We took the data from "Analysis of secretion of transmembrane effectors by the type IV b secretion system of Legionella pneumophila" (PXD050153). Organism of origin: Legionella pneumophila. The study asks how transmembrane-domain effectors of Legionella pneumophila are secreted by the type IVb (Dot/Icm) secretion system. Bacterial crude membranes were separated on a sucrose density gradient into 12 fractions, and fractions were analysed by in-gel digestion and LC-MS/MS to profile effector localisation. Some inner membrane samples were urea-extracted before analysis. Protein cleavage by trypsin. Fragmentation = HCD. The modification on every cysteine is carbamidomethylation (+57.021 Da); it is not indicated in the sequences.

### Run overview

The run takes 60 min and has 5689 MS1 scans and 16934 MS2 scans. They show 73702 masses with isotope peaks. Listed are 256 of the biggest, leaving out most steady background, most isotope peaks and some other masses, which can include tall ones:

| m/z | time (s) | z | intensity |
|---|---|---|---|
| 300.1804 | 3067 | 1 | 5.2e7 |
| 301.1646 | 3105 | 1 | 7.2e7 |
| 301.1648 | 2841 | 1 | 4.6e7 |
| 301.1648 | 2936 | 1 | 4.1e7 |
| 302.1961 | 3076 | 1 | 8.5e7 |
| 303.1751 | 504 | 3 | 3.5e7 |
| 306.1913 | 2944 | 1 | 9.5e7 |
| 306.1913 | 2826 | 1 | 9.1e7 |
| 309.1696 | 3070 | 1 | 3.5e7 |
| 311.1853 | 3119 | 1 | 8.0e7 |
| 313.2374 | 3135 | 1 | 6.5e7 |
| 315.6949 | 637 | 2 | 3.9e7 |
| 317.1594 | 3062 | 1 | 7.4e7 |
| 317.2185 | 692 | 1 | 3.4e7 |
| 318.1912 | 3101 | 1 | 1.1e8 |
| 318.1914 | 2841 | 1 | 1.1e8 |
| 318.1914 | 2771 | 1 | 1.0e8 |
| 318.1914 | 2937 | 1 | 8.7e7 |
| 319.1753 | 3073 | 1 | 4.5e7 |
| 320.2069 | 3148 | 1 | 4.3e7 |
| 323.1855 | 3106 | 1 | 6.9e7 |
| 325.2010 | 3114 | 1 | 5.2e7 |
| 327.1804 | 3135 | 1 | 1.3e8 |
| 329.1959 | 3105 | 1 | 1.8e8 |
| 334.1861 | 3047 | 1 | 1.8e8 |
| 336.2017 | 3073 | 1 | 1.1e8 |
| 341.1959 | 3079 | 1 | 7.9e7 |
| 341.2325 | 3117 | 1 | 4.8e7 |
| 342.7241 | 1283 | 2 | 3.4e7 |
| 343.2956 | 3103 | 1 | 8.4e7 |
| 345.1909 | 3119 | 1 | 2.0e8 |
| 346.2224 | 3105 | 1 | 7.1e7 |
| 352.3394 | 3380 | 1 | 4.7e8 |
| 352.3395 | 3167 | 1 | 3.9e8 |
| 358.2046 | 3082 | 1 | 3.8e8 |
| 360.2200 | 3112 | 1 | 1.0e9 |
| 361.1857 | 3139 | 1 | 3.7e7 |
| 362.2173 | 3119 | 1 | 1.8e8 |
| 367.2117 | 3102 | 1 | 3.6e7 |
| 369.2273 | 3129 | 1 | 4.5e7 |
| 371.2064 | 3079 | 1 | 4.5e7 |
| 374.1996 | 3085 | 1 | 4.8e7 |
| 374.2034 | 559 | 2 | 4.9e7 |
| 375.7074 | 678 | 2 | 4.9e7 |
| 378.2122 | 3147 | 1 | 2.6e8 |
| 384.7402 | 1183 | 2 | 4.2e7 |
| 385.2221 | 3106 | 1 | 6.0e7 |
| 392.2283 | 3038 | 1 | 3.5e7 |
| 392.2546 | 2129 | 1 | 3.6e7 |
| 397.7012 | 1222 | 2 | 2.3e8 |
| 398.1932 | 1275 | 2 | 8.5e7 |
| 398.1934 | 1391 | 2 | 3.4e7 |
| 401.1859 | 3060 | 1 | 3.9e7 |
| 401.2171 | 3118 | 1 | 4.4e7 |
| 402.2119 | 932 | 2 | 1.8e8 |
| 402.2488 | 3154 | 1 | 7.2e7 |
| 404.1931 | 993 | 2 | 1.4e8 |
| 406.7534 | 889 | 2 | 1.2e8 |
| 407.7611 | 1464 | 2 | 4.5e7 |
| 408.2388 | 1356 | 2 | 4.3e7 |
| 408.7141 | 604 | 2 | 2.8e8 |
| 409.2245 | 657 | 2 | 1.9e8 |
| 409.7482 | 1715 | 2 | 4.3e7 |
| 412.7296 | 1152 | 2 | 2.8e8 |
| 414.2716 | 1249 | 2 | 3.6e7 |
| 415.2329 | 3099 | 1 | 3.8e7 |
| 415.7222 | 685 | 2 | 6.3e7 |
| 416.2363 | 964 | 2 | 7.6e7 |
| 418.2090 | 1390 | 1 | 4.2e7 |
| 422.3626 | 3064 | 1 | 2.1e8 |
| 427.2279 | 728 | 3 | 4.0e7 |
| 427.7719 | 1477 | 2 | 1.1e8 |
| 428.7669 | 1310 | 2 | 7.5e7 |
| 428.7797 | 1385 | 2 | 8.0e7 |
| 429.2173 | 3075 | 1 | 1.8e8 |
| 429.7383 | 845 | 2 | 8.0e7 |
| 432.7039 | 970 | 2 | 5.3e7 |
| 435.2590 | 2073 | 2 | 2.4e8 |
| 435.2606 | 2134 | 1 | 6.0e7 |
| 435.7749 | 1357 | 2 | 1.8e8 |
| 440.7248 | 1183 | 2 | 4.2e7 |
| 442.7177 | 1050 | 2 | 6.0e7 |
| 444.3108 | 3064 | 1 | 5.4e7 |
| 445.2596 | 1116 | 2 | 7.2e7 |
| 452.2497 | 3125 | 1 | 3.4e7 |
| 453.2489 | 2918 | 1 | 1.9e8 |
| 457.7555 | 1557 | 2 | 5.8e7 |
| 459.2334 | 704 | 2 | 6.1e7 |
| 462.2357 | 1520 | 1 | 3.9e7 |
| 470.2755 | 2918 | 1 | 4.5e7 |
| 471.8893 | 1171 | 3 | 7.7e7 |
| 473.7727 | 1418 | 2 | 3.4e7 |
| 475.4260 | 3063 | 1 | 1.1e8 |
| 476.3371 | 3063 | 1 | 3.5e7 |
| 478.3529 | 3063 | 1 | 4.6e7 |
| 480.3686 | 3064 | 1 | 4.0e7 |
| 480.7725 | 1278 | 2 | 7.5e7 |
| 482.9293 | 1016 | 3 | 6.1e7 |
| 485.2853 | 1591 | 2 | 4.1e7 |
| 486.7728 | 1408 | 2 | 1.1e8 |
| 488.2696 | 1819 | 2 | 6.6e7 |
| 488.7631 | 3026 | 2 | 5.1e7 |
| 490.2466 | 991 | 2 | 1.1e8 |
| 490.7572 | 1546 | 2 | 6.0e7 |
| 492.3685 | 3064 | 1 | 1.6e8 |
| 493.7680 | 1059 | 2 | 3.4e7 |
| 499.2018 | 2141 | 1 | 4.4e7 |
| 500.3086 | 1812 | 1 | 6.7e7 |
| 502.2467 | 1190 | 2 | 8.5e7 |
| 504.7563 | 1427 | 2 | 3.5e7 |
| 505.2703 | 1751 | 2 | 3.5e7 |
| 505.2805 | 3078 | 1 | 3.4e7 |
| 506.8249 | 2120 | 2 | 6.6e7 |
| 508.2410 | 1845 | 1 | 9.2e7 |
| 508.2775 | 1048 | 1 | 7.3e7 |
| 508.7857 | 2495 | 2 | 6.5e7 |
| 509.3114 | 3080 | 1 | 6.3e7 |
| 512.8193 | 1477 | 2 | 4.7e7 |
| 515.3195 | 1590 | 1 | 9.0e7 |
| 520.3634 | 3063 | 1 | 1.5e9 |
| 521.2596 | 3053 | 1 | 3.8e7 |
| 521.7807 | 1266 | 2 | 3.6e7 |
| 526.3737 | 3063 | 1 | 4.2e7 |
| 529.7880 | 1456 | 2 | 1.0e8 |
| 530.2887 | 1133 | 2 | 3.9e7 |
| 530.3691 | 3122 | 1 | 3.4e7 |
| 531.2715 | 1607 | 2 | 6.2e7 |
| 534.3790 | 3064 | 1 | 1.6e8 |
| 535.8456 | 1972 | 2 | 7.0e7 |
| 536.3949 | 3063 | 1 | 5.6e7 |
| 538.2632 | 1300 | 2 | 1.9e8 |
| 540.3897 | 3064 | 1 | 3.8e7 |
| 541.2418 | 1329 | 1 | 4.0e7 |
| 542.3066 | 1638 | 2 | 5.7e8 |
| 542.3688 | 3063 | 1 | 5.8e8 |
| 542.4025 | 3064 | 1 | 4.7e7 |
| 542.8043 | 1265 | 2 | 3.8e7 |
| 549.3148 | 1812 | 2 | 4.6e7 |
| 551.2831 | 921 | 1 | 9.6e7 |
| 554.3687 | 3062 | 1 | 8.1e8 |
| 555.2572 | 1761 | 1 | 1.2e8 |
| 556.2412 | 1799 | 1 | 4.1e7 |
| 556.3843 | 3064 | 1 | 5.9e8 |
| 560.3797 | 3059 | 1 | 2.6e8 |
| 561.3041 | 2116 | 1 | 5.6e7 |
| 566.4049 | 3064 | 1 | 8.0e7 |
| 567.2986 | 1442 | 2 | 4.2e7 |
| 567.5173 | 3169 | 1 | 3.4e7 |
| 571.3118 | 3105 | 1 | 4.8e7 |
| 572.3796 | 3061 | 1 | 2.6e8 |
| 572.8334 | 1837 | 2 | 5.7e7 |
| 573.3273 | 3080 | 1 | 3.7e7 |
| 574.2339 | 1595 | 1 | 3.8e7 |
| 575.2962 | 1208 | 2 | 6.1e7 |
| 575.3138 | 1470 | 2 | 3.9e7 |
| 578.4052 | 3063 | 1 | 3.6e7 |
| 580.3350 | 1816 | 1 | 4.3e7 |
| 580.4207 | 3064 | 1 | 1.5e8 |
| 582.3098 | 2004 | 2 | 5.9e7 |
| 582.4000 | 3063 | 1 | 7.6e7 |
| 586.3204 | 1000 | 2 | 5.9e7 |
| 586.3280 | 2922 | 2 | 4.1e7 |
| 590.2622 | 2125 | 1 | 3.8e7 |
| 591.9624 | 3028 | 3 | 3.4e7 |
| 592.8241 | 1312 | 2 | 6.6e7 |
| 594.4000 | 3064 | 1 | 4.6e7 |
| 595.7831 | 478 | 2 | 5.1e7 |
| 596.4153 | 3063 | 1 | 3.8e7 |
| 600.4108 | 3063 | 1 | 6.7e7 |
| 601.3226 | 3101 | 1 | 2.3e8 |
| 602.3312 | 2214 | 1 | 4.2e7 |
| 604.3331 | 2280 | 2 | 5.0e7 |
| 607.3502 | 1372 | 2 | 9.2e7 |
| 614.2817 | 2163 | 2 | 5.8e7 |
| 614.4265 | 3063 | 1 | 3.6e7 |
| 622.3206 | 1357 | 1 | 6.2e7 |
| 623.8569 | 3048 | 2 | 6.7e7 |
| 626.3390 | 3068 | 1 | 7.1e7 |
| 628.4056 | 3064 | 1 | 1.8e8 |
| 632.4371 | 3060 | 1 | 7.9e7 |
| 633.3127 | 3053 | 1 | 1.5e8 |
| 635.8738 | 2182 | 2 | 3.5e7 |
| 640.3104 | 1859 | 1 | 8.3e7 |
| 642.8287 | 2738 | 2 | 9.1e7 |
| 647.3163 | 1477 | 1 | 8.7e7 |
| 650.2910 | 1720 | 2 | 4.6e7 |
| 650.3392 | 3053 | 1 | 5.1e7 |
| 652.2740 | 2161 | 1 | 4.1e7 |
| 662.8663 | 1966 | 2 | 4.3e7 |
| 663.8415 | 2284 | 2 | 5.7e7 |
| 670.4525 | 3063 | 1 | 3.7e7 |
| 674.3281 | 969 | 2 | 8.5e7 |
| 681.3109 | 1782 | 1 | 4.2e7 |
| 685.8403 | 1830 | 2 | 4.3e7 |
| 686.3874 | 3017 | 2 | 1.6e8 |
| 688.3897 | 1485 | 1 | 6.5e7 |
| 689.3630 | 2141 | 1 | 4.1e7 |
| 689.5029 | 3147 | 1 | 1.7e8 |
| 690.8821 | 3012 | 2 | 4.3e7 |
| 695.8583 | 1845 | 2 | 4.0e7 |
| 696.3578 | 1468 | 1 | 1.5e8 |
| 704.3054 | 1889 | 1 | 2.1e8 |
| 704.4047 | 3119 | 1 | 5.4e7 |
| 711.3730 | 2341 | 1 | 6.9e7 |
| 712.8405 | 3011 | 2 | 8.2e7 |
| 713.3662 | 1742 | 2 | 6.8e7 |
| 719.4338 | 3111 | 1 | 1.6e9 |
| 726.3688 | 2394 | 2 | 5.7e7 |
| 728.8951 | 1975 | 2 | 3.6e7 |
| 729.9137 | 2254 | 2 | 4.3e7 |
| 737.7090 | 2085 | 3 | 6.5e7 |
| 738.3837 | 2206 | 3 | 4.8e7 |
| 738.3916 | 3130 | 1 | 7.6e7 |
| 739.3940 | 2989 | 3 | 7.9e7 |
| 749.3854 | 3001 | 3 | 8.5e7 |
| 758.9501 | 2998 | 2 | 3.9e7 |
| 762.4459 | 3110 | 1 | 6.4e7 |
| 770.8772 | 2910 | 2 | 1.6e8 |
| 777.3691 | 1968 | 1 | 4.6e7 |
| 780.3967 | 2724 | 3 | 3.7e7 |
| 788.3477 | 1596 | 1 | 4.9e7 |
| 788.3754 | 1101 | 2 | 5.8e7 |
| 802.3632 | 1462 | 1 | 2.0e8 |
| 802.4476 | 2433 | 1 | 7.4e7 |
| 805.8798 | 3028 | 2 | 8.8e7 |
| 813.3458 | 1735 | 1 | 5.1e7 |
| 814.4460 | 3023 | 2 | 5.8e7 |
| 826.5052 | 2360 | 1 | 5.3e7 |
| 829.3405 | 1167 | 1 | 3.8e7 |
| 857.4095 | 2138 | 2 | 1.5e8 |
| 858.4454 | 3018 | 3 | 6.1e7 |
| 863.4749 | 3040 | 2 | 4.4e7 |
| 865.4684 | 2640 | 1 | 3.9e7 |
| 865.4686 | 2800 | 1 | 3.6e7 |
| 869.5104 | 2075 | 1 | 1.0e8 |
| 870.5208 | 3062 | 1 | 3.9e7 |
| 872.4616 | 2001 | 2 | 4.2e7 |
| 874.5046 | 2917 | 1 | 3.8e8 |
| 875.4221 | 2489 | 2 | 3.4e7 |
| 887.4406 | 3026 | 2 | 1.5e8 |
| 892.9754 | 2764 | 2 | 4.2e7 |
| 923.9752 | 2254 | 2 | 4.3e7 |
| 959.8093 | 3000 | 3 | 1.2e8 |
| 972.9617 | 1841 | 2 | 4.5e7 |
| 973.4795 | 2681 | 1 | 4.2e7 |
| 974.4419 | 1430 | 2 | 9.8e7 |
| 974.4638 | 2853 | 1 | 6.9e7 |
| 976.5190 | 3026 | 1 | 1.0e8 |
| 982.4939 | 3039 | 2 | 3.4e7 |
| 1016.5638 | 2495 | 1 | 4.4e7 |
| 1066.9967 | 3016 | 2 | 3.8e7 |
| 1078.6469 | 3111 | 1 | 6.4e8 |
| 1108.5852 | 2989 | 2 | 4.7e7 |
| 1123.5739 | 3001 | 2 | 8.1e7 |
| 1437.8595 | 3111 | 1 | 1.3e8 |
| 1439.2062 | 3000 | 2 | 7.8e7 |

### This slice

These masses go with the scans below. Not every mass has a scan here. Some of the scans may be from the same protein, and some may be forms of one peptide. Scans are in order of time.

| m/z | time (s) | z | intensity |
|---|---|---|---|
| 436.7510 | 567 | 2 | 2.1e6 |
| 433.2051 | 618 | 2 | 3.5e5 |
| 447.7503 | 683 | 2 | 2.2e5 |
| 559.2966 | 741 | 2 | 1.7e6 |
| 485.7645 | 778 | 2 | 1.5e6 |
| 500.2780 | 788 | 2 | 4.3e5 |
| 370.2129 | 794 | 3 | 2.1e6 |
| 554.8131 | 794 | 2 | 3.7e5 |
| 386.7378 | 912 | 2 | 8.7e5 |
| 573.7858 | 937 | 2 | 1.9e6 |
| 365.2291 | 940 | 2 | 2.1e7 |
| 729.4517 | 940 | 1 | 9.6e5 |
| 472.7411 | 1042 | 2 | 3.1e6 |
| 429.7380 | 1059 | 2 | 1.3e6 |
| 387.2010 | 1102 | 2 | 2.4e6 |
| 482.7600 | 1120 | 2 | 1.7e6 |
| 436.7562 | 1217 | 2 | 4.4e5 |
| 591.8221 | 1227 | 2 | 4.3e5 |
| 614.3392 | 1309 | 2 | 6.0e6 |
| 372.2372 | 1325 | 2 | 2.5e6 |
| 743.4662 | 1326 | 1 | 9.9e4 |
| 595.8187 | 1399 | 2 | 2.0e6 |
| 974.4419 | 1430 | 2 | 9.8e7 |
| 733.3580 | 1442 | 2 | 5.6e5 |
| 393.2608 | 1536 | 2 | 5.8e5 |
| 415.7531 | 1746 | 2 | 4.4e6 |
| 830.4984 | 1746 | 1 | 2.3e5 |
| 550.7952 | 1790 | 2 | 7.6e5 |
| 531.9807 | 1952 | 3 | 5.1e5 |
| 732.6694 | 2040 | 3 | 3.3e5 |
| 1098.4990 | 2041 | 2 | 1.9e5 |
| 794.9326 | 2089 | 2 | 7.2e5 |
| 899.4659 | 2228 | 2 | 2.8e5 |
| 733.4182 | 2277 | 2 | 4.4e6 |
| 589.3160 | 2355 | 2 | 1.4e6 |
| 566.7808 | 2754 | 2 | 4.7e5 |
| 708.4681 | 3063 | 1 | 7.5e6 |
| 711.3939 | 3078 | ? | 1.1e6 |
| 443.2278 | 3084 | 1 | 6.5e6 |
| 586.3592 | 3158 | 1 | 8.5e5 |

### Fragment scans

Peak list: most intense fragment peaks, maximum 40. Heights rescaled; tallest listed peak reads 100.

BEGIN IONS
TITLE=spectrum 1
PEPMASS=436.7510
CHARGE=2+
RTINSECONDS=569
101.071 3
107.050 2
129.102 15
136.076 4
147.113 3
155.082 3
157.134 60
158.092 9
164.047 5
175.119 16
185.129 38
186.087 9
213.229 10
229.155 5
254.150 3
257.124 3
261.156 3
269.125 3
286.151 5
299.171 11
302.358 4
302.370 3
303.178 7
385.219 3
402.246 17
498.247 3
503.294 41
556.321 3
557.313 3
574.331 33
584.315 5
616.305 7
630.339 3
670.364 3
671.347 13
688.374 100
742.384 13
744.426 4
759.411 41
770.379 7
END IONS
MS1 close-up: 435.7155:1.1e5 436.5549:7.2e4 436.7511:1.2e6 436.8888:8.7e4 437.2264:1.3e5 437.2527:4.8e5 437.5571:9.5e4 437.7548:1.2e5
Annotation:
175.119	y1 +R
303.178	y2 +Q
402.246	y3 +V
503.294	y4 +T
574.331	y5 +A
688.374	y6 +N
759.411	y7 +A
185.129	b2 +LA
299.171	b3 +N
158.092	y1-NH3
286.151	y2-NH3
385.219	y3-NH3
556.321	y5-H2O
670.364	y6-H2O
671.347	y6-NH3
742.384	y7-NH3
157.134	a2
186.087	internal AN
257.124	internal ANA
101.071	Q immonium
Best hit: LANATVQR
Conf.: confident, 99%

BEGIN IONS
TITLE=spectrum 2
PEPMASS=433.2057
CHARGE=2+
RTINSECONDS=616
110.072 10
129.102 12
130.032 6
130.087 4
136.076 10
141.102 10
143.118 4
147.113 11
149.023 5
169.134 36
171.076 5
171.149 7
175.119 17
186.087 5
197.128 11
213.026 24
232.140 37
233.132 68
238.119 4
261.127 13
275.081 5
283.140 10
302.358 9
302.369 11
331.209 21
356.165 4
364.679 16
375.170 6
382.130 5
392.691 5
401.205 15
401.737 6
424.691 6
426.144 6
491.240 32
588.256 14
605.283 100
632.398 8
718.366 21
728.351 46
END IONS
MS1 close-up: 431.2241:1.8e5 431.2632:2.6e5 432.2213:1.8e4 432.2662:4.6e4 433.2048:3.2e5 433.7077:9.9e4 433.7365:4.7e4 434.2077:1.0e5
Annotation:
175.119	y1 +R
232.140	y2 +G
331.209	y3 +V
491.240	y4 +C
605.283	y5 +N
718.366	y6 +L
261.127	b2 +M[+15.9949]L
375.170	b3 +N
588.256	y5-NH3
197.128	b2-CH4SO
233.132	a2
401.205	parent-CH4SO^2+
424.691	parent-NH3^2+
275.081	internal NC
Best hit: M[+15.9949]LNCVGR
Conf.: confident, 99%

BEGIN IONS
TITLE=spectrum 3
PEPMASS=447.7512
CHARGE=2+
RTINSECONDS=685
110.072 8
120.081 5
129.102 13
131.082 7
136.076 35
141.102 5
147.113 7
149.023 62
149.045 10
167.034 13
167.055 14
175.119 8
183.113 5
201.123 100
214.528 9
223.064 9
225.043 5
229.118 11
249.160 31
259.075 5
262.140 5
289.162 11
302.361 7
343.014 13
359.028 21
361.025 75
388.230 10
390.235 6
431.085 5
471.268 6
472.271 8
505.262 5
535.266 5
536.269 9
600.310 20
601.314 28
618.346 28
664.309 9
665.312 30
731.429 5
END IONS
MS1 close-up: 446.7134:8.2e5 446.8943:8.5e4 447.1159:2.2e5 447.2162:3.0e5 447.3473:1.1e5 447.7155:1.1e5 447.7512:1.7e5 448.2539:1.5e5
Annotation:
147.113	y1 +K
262.140	y2 +D
618.346	y5 +IDK
731.429	y6 +I
390.235	b3 +YII
505.262	b4 +D
129.102	y1-H2O
601.314	y5-NH3
249.160	a2
136.076	Y immonium
Best hit: YIIDKDK
Conf.: probable, 90%

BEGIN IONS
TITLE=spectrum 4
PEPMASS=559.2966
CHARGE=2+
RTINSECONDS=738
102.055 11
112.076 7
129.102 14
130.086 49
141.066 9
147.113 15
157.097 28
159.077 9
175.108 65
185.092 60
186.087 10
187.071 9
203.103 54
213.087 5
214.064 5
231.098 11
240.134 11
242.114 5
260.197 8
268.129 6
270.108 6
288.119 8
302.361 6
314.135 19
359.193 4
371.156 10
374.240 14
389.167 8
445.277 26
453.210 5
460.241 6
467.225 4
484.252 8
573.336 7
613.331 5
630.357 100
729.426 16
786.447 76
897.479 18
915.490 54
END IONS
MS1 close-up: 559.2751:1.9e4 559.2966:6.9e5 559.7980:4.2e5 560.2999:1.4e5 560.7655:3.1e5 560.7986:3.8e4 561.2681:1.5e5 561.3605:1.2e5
Annotation:
147.113	y1 +K
260.197	y2 +I
374.240	y3 +N
445.277	y4 +A
573.336	y5 +Q
630.357	y6 +G
729.426	y7 +V
786.447	y8 +G
915.490	y9 +E
203.103	b2 +TT
389.167	b4 +EG
129.102	y1-H2O
130.086	y1-NH3
613.331	y6-NH3
897.479	y9-H2O
185.092	b2-H2O
314.135	b3-H2O
371.156	b4-H2O
175.108	a2
157.097	internal GV
159.077	internal EG-CO
186.087	internal GQ
187.071	internal EG
213.087	internal TE-H2O
231.098	internal TE
270.108	internal TEG-H2O
288.119	internal TEG
102.055	E immonium
Best hit: TTEGVGQANIK
Conf.: confident, 99%

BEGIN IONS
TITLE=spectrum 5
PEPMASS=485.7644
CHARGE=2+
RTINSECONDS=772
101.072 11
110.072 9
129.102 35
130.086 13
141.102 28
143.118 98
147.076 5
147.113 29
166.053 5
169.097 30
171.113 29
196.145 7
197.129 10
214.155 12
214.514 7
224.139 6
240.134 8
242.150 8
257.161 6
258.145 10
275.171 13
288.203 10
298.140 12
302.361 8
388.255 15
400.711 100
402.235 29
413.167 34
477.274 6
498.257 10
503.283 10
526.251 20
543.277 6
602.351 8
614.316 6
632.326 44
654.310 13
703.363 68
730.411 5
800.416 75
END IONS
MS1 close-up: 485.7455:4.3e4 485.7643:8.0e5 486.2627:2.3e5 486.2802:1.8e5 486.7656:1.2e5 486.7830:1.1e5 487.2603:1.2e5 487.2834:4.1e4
Annotation:
147.113	y1 +K
275.171	y2 +Q
388.255	y3 +I
503.283	y4 +D
632.326	y5 +E
703.363	y6 +A
800.416	y7 +P
400.711	y7^2+
171.113	b2 +AV
129.102	y1-H2O
130.086	y1-NH3
257.161	y2-H2O
258.145	y2-NH3
614.316	y5-H2O
143.118	a2
141.102	internal PA-CO
169.097	internal PA
197.129	internal VP
214.155	internal IQ-CO
242.150	internal IQ
298.140	internal PAE
413.167	internal PAED
526.251	internal PAEDI
654.310	internal PAEDIQ
101.072	Q immonium
Best hit: AVPAEDIQK
Conf.: confident, 99%

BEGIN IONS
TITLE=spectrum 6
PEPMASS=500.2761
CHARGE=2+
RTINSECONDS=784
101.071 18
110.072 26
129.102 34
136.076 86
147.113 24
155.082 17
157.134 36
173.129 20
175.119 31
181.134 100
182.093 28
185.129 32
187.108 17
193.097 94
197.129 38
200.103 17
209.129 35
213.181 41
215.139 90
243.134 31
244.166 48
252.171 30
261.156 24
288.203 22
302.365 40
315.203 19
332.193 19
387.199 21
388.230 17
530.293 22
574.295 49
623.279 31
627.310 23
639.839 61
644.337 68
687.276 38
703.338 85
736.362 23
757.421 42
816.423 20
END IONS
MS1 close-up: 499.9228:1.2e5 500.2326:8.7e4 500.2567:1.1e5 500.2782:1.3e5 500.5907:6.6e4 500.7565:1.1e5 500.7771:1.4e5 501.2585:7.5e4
Annotation:
147.113	y1 +K
244.166	y2 +P
315.203	y3 +A
530.293	y5 +SQ
644.337	y6 +N
757.421	y7 +I
243.134	b2 +EI
129.102	y1-H2O
627.310	y6-NH3
215.139	a2
101.071	Q immonium
Best hit: EIINSQAPK
Conf.: probable, 95%

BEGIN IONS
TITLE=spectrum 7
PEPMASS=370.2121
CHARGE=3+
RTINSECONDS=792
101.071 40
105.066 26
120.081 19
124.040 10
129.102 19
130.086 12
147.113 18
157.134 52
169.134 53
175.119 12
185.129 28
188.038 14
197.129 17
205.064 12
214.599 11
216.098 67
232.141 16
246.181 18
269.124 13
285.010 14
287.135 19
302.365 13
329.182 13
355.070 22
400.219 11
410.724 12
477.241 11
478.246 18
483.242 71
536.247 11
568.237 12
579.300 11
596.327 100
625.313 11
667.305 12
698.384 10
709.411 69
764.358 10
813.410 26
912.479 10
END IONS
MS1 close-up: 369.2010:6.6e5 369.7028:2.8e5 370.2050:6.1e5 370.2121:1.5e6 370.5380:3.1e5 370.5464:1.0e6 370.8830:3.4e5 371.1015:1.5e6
Annotation:
175.119	y1 +R
232.141	y2 +G
483.242	y4 +NH
596.327	y5 +I
709.411	y6 +I
185.129	b2 +IA
400.219	b4 +SQ
579.300	y5-NH3
410.724	y7-NH3^2+
157.134	a2
216.098	internal SQ
269.124	internal ASQ-H2O
287.135	internal ASQ
329.182	internal SQI
101.071	Q immonium
Best hit: IASQIINHGR
Conf.: confident, 99%

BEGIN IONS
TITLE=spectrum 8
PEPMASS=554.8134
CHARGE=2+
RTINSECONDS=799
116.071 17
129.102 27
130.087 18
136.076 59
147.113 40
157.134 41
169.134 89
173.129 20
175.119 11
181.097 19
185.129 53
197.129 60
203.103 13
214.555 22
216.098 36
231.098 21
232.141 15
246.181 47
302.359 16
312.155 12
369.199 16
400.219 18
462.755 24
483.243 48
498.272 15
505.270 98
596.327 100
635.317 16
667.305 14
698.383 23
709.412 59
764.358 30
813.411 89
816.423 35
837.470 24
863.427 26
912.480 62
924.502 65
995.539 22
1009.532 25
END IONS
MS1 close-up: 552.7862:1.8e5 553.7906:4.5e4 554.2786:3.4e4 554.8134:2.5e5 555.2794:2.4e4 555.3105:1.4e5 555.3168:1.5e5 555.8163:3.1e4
The same neutral mass as scan 7, at another charge and at about the same time. Recurring here: scan 7's b2, b4, y1, y2, y4, y5 and y6.
Annotation:
175.119	y1 +R
232.141	y2 +G
369.199	y3 +H
483.243	y4 +N
596.327	y5 +I
709.412	y6 +I
837.470	y7 +Q
924.502	y8 +S
462.755	y8^2+
995.539	y9 +A
498.272	y9^2+
185.129	b2 +IA
400.219	b4 +SQ
157.134	a2
Best hit: IASQIINHGR
Conf.: confident, 99%
Probable co-eluting peptide: VPVDSHVEVK/2 at m/z 554.80, with y1 147.113, b2 197.129, y2 246.181, b6 635.317, y6 698.383, y7 813.411, b8 863.427, y8 912.480, y9 1009.532

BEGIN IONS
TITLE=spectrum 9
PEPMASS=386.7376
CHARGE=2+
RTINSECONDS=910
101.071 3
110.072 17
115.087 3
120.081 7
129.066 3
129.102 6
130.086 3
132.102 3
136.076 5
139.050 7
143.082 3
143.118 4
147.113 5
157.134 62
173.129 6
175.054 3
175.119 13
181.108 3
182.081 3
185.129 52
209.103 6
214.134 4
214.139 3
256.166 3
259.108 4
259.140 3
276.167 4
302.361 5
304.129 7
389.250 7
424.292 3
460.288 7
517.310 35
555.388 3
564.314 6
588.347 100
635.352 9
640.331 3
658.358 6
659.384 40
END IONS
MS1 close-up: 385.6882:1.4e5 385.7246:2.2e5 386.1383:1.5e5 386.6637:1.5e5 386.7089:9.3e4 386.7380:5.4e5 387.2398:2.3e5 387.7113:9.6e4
Annotation:
175.119	y1 +R
276.167	y2 +T
389.250	y3 +L
460.288	y4 +A
517.310	y5 +G
588.347	y6 +A
659.384	y7 +A
185.129	b2 +LA
256.166	b3 +A
259.140	y2-NH3
157.134	a2
101.071	internal AG-CO
115.087	internal AA-CO
129.066	internal AG
143.082	internal AA
Best hit: LAAGALTR
Conf.: confident, 99%

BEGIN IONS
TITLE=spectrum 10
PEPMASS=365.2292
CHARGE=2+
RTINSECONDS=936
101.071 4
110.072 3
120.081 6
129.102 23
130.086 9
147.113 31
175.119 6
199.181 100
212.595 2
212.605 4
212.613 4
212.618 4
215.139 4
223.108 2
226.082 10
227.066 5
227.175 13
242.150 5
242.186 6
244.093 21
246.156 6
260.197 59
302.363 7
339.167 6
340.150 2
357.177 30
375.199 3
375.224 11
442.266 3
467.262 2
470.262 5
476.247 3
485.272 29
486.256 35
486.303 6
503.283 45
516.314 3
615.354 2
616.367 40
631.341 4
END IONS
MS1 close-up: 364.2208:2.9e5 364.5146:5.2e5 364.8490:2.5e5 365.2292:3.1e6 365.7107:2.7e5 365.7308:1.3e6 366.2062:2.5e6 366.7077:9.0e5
Annotation:
147.113	y1 +K
260.197	y2 +I
375.224	y3 +D
503.283	y5 +GA
616.367	y6 +L
227.175	b2 +LL
470.262	b5 +GAD
129.102	y1-H2O
130.086	y1-NH3
242.186	y2-H2O
485.272	y5-H2O
486.256	y5-NH3
199.181	a2
442.266	a5
242.150	internal LGA
244.093	internal GAD
357.177	internal LGAD
Best hit: LLGADIK
Conf.: confident, 98%

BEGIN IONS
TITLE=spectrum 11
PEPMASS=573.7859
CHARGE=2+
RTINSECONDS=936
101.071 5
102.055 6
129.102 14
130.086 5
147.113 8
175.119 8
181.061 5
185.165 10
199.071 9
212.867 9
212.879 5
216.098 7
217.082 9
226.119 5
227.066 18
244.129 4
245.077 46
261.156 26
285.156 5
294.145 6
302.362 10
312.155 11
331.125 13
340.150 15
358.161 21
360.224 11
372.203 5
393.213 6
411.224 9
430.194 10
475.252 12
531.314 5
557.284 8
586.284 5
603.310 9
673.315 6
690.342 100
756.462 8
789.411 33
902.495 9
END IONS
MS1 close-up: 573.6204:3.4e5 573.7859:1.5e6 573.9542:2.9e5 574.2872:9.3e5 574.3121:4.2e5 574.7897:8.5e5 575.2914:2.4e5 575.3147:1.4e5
Annotation:
147.113	y1 +K
261.156	y2 +N
360.224	y3 +V
475.252	y4 +D
603.310	y5 +Q
690.342	y6 +S
789.411	y7 +V
902.495	y8 +L
245.077	b2 +ED
358.161	b3 +L
129.102	y1-H2O
130.086	y1-NH3
244.129	y2-NH3
586.284	y5-NH3
673.315	y6-NH3
227.066	b2-H2O
340.150	b3-H2O
102.055	a1
217.082	a2
216.098	internal SQ
331.125	internal SQD
430.194	internal VSQD
101.071	Q immonium
Best hit: EDLVSQDVNK
Conf.: confident, 99%

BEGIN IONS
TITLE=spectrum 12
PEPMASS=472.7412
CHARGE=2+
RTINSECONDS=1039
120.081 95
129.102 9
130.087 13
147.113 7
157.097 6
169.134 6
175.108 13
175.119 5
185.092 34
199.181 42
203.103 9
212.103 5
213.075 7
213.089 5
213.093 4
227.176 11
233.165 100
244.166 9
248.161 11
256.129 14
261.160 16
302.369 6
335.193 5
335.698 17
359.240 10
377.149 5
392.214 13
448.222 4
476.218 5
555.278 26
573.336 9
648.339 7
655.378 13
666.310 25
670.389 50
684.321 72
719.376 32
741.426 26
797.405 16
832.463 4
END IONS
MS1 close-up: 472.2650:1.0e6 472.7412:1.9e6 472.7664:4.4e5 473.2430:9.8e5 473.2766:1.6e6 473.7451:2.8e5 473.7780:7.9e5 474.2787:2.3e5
Annotation:
147.113	y1 +K
248.161	y2 +T
335.193	y3 +S
392.214	y4 +G
555.278	y5 +Y
684.321	y6 +E
797.405	y7 +I
261.160	b2 +FI
129.102	y1-H2O
130.087	y1-NH3
666.310	y6-H2O
233.165	a2
120.081	F immonium
Best hit: FIEYGSTK
Conf.: confident, 99%

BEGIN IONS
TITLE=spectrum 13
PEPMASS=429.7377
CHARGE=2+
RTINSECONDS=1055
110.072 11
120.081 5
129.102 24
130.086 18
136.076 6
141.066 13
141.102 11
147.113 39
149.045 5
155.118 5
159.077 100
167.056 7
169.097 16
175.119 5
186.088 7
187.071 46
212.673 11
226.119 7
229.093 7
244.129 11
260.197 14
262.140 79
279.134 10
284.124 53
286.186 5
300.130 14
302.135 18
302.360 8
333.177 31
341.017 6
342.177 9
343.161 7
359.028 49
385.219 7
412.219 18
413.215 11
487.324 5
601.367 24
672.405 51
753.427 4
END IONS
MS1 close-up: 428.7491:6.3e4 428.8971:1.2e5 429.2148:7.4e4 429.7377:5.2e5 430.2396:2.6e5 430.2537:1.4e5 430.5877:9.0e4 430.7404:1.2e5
Annotation:
147.113	y1 +K
260.197	y2 +L
487.324	y4 +NI
601.367	y5 +N
672.405	y6 +A
187.071	b2 +DA
129.102	y1-H2O
130.086	y1-NH3
159.077	a2
300.130	internal ANN
342.177	internal NNI
413.215	internal ANNI
Best hit: DAANNILK
Conf.: confident, 99%

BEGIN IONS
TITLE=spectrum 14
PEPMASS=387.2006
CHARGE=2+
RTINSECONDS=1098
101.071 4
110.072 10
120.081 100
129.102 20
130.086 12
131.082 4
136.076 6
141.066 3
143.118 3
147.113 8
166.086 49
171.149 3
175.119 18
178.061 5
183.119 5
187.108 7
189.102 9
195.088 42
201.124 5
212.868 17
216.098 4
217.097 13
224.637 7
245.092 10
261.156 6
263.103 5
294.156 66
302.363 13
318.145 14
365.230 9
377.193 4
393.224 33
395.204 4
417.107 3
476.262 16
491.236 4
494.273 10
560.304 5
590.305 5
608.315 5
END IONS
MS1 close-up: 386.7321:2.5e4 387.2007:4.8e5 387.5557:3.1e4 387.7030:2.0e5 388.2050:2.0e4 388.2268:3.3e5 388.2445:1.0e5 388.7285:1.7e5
Annotation:
166.086	y1 +F
195.088	b2 +GH
294.156	b3 +V
393.224	b4 +V
494.273	b5 +T
608.315	b6 +N
263.103	y2-NH3
476.262	b5-H2O
590.305	b6-H2O
365.230	a4
201.124	internal VT
216.098	internal TN
110.072	H immonium
120.081	F immonium
Best hit: GHVVTNF
Conf.: confident, 98%

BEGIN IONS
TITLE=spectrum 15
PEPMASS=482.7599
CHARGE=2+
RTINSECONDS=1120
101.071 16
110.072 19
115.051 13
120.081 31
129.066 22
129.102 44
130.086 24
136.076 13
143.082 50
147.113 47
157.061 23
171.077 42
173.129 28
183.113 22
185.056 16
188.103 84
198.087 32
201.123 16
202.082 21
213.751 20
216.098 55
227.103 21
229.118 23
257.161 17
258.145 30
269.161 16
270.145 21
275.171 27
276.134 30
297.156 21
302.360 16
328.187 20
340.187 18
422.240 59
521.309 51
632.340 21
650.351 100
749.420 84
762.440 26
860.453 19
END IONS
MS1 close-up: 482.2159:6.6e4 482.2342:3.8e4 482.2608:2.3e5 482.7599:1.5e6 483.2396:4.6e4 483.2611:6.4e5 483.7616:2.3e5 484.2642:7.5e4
Annotation:
147.113	y1 +K
275.171	y2 +Q
422.240	y3 +F
521.309	y4 +V
650.351	y5 +E
749.420	y6 +V
216.098	b2 +NT
129.102	y1-H2O
130.086	y1-NH3
257.161	y2-H2O
258.145	y2-NH3
632.340	y5-H2O
198.087	b2-H2O
297.156	b3-H2O
188.103	a2
173.129	internal TV-CO
183.113	internal TV-H2O
201.123	internal TV
229.118	internal VE
276.134	internal FQ
328.187	internal VEV
101.071	Q immonium
120.081	F immonium
Best hit: NTVEVFQK
Conf.: confident, 99%

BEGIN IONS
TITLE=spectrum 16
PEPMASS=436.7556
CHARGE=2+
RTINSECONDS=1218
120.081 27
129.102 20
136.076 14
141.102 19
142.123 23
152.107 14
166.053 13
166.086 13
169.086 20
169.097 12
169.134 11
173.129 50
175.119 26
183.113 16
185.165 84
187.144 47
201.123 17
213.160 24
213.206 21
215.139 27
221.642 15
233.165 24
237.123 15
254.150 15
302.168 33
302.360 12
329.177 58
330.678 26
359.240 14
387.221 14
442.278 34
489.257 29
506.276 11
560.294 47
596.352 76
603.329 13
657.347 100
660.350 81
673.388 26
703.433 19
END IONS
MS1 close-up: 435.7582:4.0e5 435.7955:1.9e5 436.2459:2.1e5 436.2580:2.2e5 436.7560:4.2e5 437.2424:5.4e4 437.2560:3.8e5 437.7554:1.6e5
Annotation:
175.119	y1 +R
359.240	y3 +LA
506.276	y4 +M[+15.9949]
603.329	y5 +P
302.168	y5^2+
660.350	y6 +G
330.678	y6^2+
387.221	y7^2+ +L
213.160	b2 +VL
442.278	y4-CH4SO
596.352	y6-CH4SO
185.165	a2
Best hit: VLGPM[+15.9949]LAR
Conf.: confident, 99%

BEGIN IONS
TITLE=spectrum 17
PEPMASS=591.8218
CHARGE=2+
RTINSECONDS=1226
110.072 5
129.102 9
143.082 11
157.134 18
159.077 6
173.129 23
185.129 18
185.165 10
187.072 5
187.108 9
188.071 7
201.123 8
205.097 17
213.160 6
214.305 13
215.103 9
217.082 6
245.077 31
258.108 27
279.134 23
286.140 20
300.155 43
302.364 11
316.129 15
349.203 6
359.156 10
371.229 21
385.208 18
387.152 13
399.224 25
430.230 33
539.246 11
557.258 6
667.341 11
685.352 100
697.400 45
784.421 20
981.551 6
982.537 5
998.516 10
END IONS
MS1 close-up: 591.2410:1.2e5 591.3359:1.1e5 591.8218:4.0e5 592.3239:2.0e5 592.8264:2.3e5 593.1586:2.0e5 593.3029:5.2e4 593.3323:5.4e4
Annotation:
430.230	y4
685.352	y7 +PGT
784.421	y8 +V
998.516	y10 +DV
185.129	b2 +IA
300.155	b3 +D
399.224	b4 +V
129.102	y1-H2O
286.140	y6-NH3^2+
667.341	y7-H2O
157.134	a2
371.229	a4
159.077	internal GT
187.072	internal AD
187.108	internal DV-CO
215.103	internal DV
385.208	internal ADVV
539.246	internal PGTPAD
Best hit: IADVVPGTPADK
Conf.: probable, 90%

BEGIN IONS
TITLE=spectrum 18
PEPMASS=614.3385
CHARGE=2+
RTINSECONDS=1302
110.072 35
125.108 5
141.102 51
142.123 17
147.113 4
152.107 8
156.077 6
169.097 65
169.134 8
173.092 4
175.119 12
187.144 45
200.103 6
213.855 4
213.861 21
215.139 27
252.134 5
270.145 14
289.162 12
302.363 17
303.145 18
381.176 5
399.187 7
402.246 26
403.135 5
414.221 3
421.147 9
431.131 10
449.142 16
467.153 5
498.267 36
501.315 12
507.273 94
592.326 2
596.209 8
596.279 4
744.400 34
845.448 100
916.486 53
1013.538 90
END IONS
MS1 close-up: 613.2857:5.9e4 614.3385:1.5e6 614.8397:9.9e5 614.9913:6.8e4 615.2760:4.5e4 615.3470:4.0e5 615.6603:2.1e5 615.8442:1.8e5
Annotation:
175.119	y1 +R
289.162	y2 +N
402.246	y3 +L
501.315	y4 +V
744.400	y6 +EN
845.448	y7 +T
916.486	y8 +A
1013.538	y9 +P
507.273	y9^2+
215.139	b2 +LT
414.221	y7-H2O^2+
498.267	y9-H2O^2+
187.144	a2
141.102	internal PA-CO
169.097	internal PA
173.092	internal AT
252.134	internal TPA-H2O
270.145	internal TPA
399.187	internal PATE
Best hit: LTPATENVLNR
Conf.: confident, 99%

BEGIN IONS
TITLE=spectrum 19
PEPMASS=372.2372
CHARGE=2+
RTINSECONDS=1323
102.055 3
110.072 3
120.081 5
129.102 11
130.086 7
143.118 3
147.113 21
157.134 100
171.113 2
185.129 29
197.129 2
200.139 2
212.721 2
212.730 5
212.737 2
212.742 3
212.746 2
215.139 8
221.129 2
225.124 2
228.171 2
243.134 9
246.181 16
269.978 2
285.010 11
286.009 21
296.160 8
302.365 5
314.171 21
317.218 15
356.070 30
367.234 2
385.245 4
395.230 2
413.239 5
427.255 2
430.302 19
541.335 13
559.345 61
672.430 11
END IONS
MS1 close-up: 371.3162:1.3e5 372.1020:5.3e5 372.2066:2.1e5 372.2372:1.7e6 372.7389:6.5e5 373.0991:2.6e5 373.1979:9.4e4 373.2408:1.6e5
Annotation:
147.113	y1 +K
246.181	y2 +V
317.218	y3 +A
430.302	y4 +I
559.345	y5 +E
672.430	y6 +L
185.129	b2 +AL
314.171	b3 +E
427.255	b4 +I
129.102	y1-H2O
130.086	y1-NH3
228.171	y2-H2O
541.335	y5-H2O
296.160	b3-H2O
157.134	a2
143.118	internal AV-CO
171.113	internal AV
215.139	internal LE-CO
225.124	internal LE-H2O
243.134	internal LE
413.239	internal EIAV
102.055	E immonium
Best hit: ALEIAVK
Conf.: confident, 99%

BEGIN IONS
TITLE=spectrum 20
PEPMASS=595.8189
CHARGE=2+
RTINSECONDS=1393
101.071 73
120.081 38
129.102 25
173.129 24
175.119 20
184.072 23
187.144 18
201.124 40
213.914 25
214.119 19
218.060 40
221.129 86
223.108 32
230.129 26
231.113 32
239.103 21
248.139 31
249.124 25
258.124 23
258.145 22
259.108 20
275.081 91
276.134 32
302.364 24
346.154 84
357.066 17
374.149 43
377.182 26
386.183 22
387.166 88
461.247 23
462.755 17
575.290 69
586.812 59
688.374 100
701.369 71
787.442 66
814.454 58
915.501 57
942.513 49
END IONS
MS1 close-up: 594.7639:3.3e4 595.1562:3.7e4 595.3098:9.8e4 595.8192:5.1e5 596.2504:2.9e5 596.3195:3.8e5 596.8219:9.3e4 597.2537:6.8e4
Annotation:
175.119	y1 +R
461.247	y4 +TQG
575.290	y5 +N
688.374	y6 +L
787.442	y7 +V
915.501	y8 +Q
276.134	b2 +QF
258.124	b2-H2O
259.108	b2-NH3
386.183	b3-H2O
387.166	b3-NH3
101.071	a1
248.139	a2
586.812	parent-H2O^2+
120.081	F immonium
Best hit: QFQVLNTQGR
Conf.: confident, 99%

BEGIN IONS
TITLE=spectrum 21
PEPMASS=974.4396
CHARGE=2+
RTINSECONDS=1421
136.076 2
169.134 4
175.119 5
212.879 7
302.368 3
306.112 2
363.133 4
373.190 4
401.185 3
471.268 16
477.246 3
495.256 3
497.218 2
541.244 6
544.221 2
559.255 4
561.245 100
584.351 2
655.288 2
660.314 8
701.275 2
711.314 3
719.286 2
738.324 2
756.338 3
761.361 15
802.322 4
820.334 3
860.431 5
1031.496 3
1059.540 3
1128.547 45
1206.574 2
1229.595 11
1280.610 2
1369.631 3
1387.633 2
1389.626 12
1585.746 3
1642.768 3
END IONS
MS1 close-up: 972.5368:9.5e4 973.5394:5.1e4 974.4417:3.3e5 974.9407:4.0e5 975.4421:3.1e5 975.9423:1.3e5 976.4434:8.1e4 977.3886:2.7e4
Annotation: none made
Best hit: no peptide assigned

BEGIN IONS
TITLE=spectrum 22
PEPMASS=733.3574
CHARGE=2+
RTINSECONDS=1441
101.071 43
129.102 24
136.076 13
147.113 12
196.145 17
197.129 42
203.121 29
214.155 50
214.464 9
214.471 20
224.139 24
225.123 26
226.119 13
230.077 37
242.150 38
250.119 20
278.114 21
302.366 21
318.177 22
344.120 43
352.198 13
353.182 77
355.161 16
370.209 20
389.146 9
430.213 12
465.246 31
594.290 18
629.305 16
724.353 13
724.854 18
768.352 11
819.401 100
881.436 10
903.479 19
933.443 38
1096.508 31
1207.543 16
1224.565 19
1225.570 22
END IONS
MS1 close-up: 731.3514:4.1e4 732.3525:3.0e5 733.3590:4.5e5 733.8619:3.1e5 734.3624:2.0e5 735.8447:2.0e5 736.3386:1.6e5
Annotation:
147.113	y1 +K
318.177	y3 +GN
465.246	y4 +F
594.290	y5 +E
819.401	y7 +PQ
933.443	y8 +N
1096.508	y9 +Y
1224.565	y10 +Q
242.150	b2 +QL
370.209	b3 +Q
129.102	y1-H2O
1207.543	y10-NH3
224.139	b2-H2O
225.123	b2-NH3
352.198	b3-H2O
353.182	b3-NH3
629.305	b5-H2O
101.071	a1
214.155	a2
724.353	parent-H2O^2+
226.119	internal PQ
250.119	internal YN-CO
278.114	internal YN
355.161	internal PQE
136.076	Y immonium
724.854	parent-H2O^2+ isotope
1225.570	y10 isotope
Best hit: QLQYNPQEFGNK
Conf.: confident, 99%

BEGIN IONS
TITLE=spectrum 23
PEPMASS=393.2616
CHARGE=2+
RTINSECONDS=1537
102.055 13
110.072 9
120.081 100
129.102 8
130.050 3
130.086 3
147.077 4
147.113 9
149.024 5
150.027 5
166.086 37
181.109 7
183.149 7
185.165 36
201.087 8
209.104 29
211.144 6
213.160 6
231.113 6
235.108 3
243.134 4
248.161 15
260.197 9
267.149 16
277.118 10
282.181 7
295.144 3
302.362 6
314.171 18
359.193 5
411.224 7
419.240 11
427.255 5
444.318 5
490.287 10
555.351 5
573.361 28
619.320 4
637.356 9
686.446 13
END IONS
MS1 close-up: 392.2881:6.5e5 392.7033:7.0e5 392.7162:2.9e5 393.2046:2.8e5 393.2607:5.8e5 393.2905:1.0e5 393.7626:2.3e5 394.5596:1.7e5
Annotation:
147.113	y1 +K
260.197	y2 +I
444.318	y4 +AL
573.361	y5 +E
686.446	y6 +I
213.160	b2 +VI
129.102	y1-H2O
130.086	y1-NH3
555.351	y5-H2O
185.165	a2
314.171	internal IEA
427.255	internal IEAL
102.055	E immonium
Best hit: VIEALIK
Conf.: confident, 99%

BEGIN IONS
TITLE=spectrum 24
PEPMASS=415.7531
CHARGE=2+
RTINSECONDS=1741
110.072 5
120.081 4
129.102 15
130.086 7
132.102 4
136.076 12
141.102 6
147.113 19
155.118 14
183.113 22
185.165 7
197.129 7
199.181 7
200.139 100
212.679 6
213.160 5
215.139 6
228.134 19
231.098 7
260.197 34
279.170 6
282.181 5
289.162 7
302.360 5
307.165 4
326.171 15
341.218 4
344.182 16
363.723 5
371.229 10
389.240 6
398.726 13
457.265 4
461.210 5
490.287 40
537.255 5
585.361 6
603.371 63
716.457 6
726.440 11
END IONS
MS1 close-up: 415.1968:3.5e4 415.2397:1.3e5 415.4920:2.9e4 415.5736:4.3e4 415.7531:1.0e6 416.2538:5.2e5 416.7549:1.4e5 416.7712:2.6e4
Annotation:
147.113	y1 +K
260.197	y2 +I
389.240	y3 +E
490.287	y4 +T
603.371	y5 +L
716.457	y6 +L
228.134	b2 +NL
341.218	b3 +L
129.102	y1-H2O
130.086	y1-NH3
371.229	y3-H2O
585.361	y5-H2O
200.139	a2
197.129	internal LT-H2O
215.139	internal LT
231.098	internal TE
326.171	internal LTE-H2O
344.182	internal LTE
457.265	internal LLTE
Best hit: NLLTEIK
Conf.: confident, 98%

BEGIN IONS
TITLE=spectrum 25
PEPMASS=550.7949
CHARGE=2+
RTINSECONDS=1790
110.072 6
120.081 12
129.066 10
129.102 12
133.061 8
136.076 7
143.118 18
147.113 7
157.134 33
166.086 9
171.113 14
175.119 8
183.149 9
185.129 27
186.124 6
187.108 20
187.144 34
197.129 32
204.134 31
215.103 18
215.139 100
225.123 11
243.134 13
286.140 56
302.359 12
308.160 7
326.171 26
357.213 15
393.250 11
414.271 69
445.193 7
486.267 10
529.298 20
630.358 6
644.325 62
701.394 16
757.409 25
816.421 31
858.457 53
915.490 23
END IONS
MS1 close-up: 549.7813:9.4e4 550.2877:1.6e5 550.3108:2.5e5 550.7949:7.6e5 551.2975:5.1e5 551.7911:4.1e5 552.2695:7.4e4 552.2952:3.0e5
Annotation:
147.113	y1 +K
204.134	y2 +G
414.271	y4 +PI
529.298	y5 +D
644.325	y6 +D
757.409	y7 +L
858.457	y8 +T
243.134	b2 +EI
129.102	y1-H2O
186.124	y2-H2O
187.108	y2-NH3
225.123	b2-H2O
326.171	b3-H2O
215.139	a2
143.118	internal IG-CO
171.113	internal IG
445.193	internal TLDD
Best hit: EITLDDPIGK
Conf.: confident, 99%

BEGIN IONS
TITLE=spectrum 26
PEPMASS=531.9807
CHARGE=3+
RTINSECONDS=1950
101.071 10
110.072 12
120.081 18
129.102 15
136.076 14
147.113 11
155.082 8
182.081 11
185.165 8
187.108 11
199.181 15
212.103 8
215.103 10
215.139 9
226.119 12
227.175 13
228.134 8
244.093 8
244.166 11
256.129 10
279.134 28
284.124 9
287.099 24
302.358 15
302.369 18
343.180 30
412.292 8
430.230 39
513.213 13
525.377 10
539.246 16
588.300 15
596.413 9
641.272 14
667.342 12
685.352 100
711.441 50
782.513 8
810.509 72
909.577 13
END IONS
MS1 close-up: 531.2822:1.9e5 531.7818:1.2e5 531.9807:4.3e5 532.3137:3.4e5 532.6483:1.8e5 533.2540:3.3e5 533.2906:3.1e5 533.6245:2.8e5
Against scan 17, the neutral mass is about 411.29 Da heavier. Recurring here: that scan's y4 and y7. Shifted by that mass: scan 17's b2 to 596.413 (b6 here), b3 to 711.441 (b7 here), b4 to 810.509 (b8 here).
Annotation:
147.113	y1 +K
430.230	y4 +PAD
588.300	y6 +GT
685.352	y7 +P
343.180	y7^2+
412.292	b4
525.377	b5 +I
596.413	b6 +A
711.441	b7 +D
810.509	b8 +V
909.577	b9 +V
129.102	y1-H2O
667.342	y7-H2O
782.513	a8
155.082	internal PG
187.108	internal DV-CO
199.181	internal IL-CO
215.103	internal DV
227.175	internal IL
256.129	internal PGT
284.124	internal PAD
539.246	internal PGTPAD
Best hit: KGILIADVVPGTPADK
Conf.: confident, 99%

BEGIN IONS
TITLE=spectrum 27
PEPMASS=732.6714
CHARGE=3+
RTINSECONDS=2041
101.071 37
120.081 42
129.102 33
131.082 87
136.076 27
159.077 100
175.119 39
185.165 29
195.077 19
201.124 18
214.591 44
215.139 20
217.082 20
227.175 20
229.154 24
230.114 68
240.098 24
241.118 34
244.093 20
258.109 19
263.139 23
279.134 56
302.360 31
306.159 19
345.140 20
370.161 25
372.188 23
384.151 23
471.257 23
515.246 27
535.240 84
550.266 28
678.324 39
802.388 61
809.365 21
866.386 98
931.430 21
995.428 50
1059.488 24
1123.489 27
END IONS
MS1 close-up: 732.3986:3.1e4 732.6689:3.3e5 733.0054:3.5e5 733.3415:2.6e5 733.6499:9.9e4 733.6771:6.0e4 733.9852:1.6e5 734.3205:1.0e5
Annotation:
175.119	y1 +R
550.266	y4 +DIM[+15.9949]
678.324	y5 +Q
809.365	y6 +M
866.386	y7 +G
995.428	y8 +E
1123.489	y9 +Q
159.077	b2 +SA
230.114	b3 +A
345.140	b4 +D
515.246	b6 +GL
802.388	y7-CH4SO
931.430	y8-CH4SO
1059.488	y9-CH4SO
384.151	b5-H2O
131.082	a2
201.124	internal LS
215.139	internal LT
217.082	internal SE
240.098	internal QE-H2O
244.093	internal QD
258.109	internal QE
471.257	internal LTQQ
101.071	Q immonium
Best hit: SAADGLSELTQQEGMQDIM[+15.9949]R
Conf.: confident, 98%

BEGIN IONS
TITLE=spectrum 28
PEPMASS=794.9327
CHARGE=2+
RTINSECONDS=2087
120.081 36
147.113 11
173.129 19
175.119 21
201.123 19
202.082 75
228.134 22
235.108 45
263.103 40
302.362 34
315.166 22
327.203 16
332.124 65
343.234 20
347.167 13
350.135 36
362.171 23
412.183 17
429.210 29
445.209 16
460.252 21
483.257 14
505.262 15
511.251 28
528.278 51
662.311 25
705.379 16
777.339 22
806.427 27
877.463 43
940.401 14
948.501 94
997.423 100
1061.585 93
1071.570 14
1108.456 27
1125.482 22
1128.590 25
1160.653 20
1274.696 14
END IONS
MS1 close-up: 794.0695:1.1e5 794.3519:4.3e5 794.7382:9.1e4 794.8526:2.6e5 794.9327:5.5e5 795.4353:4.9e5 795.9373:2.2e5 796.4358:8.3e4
Annotation:
147.113	y1 +K
505.262	y5
705.379	y7 +SL
806.427	y8 +T
877.463	y9 +A
948.501	y10 +A
1061.585	y11 +I
1160.653	y12 +V
1274.696	y13 +N
202.082	b2 +SN
315.166	b3 +L
429.210	b4 +N
528.278	b5 +V
201.123	y2-NH3
412.183	b4-NH3
511.251	b5-NH3
228.134	internal NL
327.203	internal LNV
Best hit: SNLNVIAATSLTDAAK
Conf.: confident, 99%

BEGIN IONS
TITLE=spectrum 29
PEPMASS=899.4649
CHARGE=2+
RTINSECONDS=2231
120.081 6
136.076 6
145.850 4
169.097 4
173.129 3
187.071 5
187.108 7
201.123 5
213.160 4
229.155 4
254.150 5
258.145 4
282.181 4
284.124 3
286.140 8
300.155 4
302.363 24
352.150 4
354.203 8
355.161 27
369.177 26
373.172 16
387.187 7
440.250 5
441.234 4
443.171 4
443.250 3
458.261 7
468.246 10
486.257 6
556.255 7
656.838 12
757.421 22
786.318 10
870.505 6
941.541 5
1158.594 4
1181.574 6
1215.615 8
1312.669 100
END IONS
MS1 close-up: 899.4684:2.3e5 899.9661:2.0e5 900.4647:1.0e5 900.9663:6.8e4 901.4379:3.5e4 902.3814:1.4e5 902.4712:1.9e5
Annotation:
443.250	y4
757.421	y7 +GTR
870.505	y8 +I
941.541	y9 +A
1158.594	y11 +GC
1215.615	y12 +G
1312.669	y13 +P
656.838	y13^2+
187.071	b2 +AD
286.140	b3 +V
373.172	b4 +S
486.257	b5 +L
355.161	b4-H2O
468.246	b5-H2O
258.145	a3
458.261	a5
169.097	internal VS-H2O
173.129	internal SL-CO
187.108	internal VS
201.123	internal SL
443.171	internal PGGCA
556.255	internal PGGCAI
Best hit: ADVSLPGGCAIGTRPVDL
Conf.: confident, 99%

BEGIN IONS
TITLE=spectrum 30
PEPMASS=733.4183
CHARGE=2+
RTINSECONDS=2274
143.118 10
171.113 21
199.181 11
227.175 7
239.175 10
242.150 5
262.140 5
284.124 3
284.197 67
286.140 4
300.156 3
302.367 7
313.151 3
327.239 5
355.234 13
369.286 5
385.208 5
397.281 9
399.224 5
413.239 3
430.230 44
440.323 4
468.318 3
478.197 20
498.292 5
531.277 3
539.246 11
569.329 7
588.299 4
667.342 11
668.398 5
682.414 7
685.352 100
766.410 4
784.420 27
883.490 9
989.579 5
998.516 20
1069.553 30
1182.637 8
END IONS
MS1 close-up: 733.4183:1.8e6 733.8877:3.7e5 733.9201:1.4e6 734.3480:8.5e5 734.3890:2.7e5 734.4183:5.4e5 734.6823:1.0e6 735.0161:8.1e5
Relative to scan 26, this peptide measures about 128.10 Da lighter. The peaks in common include scan 26's y4, y6 and y7. Shifted by that mass: scan 26's b4 to 284.197 (b3 here), b5 to 397.281 (b4 here), b6 to 468.318 (b5 here), b8 to 682.414 (b7 here).
Annotation:
262.140	y2 +DK
430.230	y4 +PA
531.277	y5 +T
588.299	y6 +G
685.352	y7 +P
784.420	y8 +V
883.490	y9 +V
998.516	y10 +D
1069.553	y11 +A
1182.637	y12 +I
171.113	b2 +GI
284.197	b3 +L
397.281	b4 +I
468.318	b5 +A
682.414	b7 +DV
667.342	y7-H2O
766.410	y8-H2O
143.118	a2
369.286	a4
440.323	a5
199.181	internal IL-CO
227.175	internal IL
284.124	internal PAD
286.140	internal ADV
300.156	internal IAD
385.208	internal ADVV
399.224	internal IADV
413.239	internal LIAD
539.246	internal PGTPAD
Best hit: GILIADVVPGTPADK
Conf.: confident, 99%

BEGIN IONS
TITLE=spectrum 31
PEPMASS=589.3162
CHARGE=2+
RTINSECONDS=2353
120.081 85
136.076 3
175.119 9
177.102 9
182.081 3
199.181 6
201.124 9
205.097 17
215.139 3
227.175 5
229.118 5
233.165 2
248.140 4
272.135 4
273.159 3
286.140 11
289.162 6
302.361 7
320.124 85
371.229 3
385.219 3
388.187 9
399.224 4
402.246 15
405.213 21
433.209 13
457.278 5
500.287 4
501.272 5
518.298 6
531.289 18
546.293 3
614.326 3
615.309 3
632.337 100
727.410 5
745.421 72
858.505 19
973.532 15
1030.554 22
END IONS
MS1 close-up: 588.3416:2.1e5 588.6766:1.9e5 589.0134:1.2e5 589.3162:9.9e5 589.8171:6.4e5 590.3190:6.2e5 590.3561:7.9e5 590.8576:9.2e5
Annotation:
175.119	y1 +R
289.162	y2 +N
402.246	y3 +L
531.289	y4 +E
632.337	y5 +T
745.421	y6 +L
858.505	y7 +L
973.532	y8 +D
1030.554	y9 +G
205.097	b2 +FG
320.124	b3 +D
433.209	b4 +L
546.293	b5 +L
272.135	y2-NH3
385.219	y3-NH3
614.326	y5-H2O
615.309	y5-NH3
727.410	y6-H2O
177.102	a2
405.213	a4
518.298	a5
199.181	internal LL-CO
201.124	internal DL-CO
215.139	internal LT
227.175	internal LL
229.118	internal DL
286.140	internal GDL
399.224	internal GDLL
120.081	F immonium
Best hit: FGDLLTELNR
Conf.: confident, 99%

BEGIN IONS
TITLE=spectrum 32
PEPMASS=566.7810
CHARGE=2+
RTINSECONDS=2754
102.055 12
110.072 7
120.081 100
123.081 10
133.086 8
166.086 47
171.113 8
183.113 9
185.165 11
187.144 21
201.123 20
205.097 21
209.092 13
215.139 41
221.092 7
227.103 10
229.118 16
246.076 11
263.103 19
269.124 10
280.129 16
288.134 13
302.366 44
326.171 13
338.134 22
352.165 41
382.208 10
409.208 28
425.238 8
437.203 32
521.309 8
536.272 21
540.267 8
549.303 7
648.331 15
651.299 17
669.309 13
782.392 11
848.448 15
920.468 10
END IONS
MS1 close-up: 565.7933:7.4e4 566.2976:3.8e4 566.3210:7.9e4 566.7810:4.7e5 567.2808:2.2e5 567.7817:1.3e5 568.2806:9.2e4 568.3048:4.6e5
Annotation:
166.086	y1 +F
280.129	y2 +N
227.103	b2 +EP
669.309	b6
782.392	b7 +L
263.103	y2-NH3
209.092	b2-H2O
338.134	b3-H2O
437.203	b4-H2O
536.272	b5-H2O
651.299	b6-H2O
102.055	a1
201.123	internal EV-CO
229.118	internal EV
326.171	internal PEV
425.238	internal PEVV
540.267	internal PEVVD
120.081	F immonium
Best hit: EPEVVDLANF
Conf.: confident, 99%

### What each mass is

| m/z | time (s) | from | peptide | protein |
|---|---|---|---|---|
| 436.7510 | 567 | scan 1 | LANATVQR | Trypsin-like peptidase domain-containing protein (A0A2S8CCL6) |
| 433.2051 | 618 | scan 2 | M[+15.9949]LNCVGR | dotM |
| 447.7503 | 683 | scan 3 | YIIDKDK | Thioredoxin domain-containing protein (Q5ZXI9) |
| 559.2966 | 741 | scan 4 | TTEGVGQANIK | ftsX |
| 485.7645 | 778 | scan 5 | AVPAEDIQK | Trypsin-like peptidase domain-containing protein (A0A2S8CCL6) |
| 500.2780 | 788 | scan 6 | EIINSQAPK | FtsX-like permease family protein (A0AAN5PF32) |
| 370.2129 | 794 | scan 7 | IASQIINHGR | Trypsin-like peptidase domain-containing protein (A0A2S8CCL6) |
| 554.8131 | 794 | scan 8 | IASQIINHGR | Trypsin-like peptidase domain-containing protein (A0A2S8CCL6) |
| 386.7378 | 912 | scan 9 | LAAGALTR | murA |
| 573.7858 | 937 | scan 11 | EDLVSQDVNK | dotM |
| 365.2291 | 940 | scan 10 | LLGADIK | murA |
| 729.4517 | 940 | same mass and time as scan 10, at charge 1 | LLGADIK | murA |
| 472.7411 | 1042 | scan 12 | FIEYGSTK | uspA |
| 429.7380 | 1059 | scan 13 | DAANNILK | dotM |
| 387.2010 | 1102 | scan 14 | GHVVTNF | Trypsin-like peptidase domain-containing protein (A0A2S8CCL6) |
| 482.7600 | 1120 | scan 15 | NTVEVFQK | Trypsin-like peptidase domain-containing protein (A0A2S8CCL6) |
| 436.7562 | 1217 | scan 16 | VLGPM[+15.9949]LAR | murA |
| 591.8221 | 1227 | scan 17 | IADVVPGTPADK | Trypsin-like peptidase domain-containing protein (A0A2S8CCL6) |
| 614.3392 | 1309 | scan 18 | LTPATENVLNR | Thioredoxin domain-containing protein (Q5ZXI9) |
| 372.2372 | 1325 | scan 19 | ALEIAVK | dotM |
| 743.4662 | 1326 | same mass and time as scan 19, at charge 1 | ALEIAVK | dotM |
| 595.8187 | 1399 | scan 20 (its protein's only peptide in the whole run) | QFQVLNTQGR | Heme lyase CcmF/NrfE family subunit (A0AAN5PJ00) (rests on one peptide) |
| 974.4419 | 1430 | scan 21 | unassigned | - |
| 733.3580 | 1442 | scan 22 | QLQYNPQEFGNK | Secreted endonuclease (Q9S4T4) |
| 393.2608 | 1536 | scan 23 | VIEALIK | dnaE |
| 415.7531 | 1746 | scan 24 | NLLTEIK | Trypsin-like peptidase domain-containing protein (A0A2S8CCL6) |
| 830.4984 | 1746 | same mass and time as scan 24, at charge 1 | NLLTEIK | Trypsin-like peptidase domain-containing protein (A0A2S8CCL6) |
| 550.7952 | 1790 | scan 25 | EITLDDPIGK | FtsX-like permease family protein (A0AAN5PF32) |
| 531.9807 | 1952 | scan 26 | KGILIADVVPGTPADK | Trypsin-like peptidase domain-containing protein (A0A2S8CCL6) |
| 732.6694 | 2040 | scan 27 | SAADGLSELTQQEGMQDIM[+15.9949]R | ftsX |
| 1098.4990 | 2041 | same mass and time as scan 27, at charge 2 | SAADGLSELTQQEGMQDIM[+15.9949]R | ftsX |
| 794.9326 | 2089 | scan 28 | SNLNVIAATSLTDAAK | sucC |
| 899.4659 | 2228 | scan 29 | ADVSLPGGCAIGTRPVDL | murA |
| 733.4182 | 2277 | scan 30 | GILIADVVPGTPADK | Trypsin-like peptidase domain-containing protein (A0A2S8CCL6) |
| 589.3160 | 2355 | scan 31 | FGDLLTELNR | Thioredoxin domain-containing protein (Q5ZXI9) |
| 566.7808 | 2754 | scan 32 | EPEVVDLANF | murA |
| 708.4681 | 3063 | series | likely an ethoxylated polymer, one of a series 44.026 Da apart in neutral mass | - |
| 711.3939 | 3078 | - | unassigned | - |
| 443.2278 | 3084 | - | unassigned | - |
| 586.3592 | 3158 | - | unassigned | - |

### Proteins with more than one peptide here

- Scans 1, 5, 7, 8, 14, 15, 17, 24, 26 and 30: 9 peptides of Trypsin-like peptidase domain-containing protein (JBK99_10065, A0A2S8CCL6). These scans cover residues 39-46, 57-64, 87-93, 237-255, 278-293 and 329-335 of its 363 residues.
- Scans 2, 11, 13 and 19: 4 peptides of Type 4 apparatus protein DotM (dotM, Q5ZYC7). These scans cover residues 147-156, 238-245, 319-325 and 360-366 of its 380 residues.
- Scans 3, 18 and 31: 3 peptides of Thioredoxin domain-containing protein (lpg0742, Q5ZXI9). These scans cover residues 98-104, 110-119 and 164-174 of its 417 residues.
- Scans 4 and 27: 2 peptides of Cell division protein FtsX (ftsX, A0A4Q5N9A1). These scans cover residues 89-119 of its 309 residues.
- Scans 6 and 25: 2 peptides of FtsX-like permease family protein (JBJ86_03660, A0AAN5PF32). These scans cover residues 180-189 and 259-267 of its 415 residues.
- Scans 9, 10, 16, 29 and 32: 5 peptides of UDP-N-acetylglucosamine 1-carboxyvinyltransferase (murA, Q5ZX85). These scans cover residues 98-105, 109-126, 191-200, 242-249 and 411-417 of its 422 residues.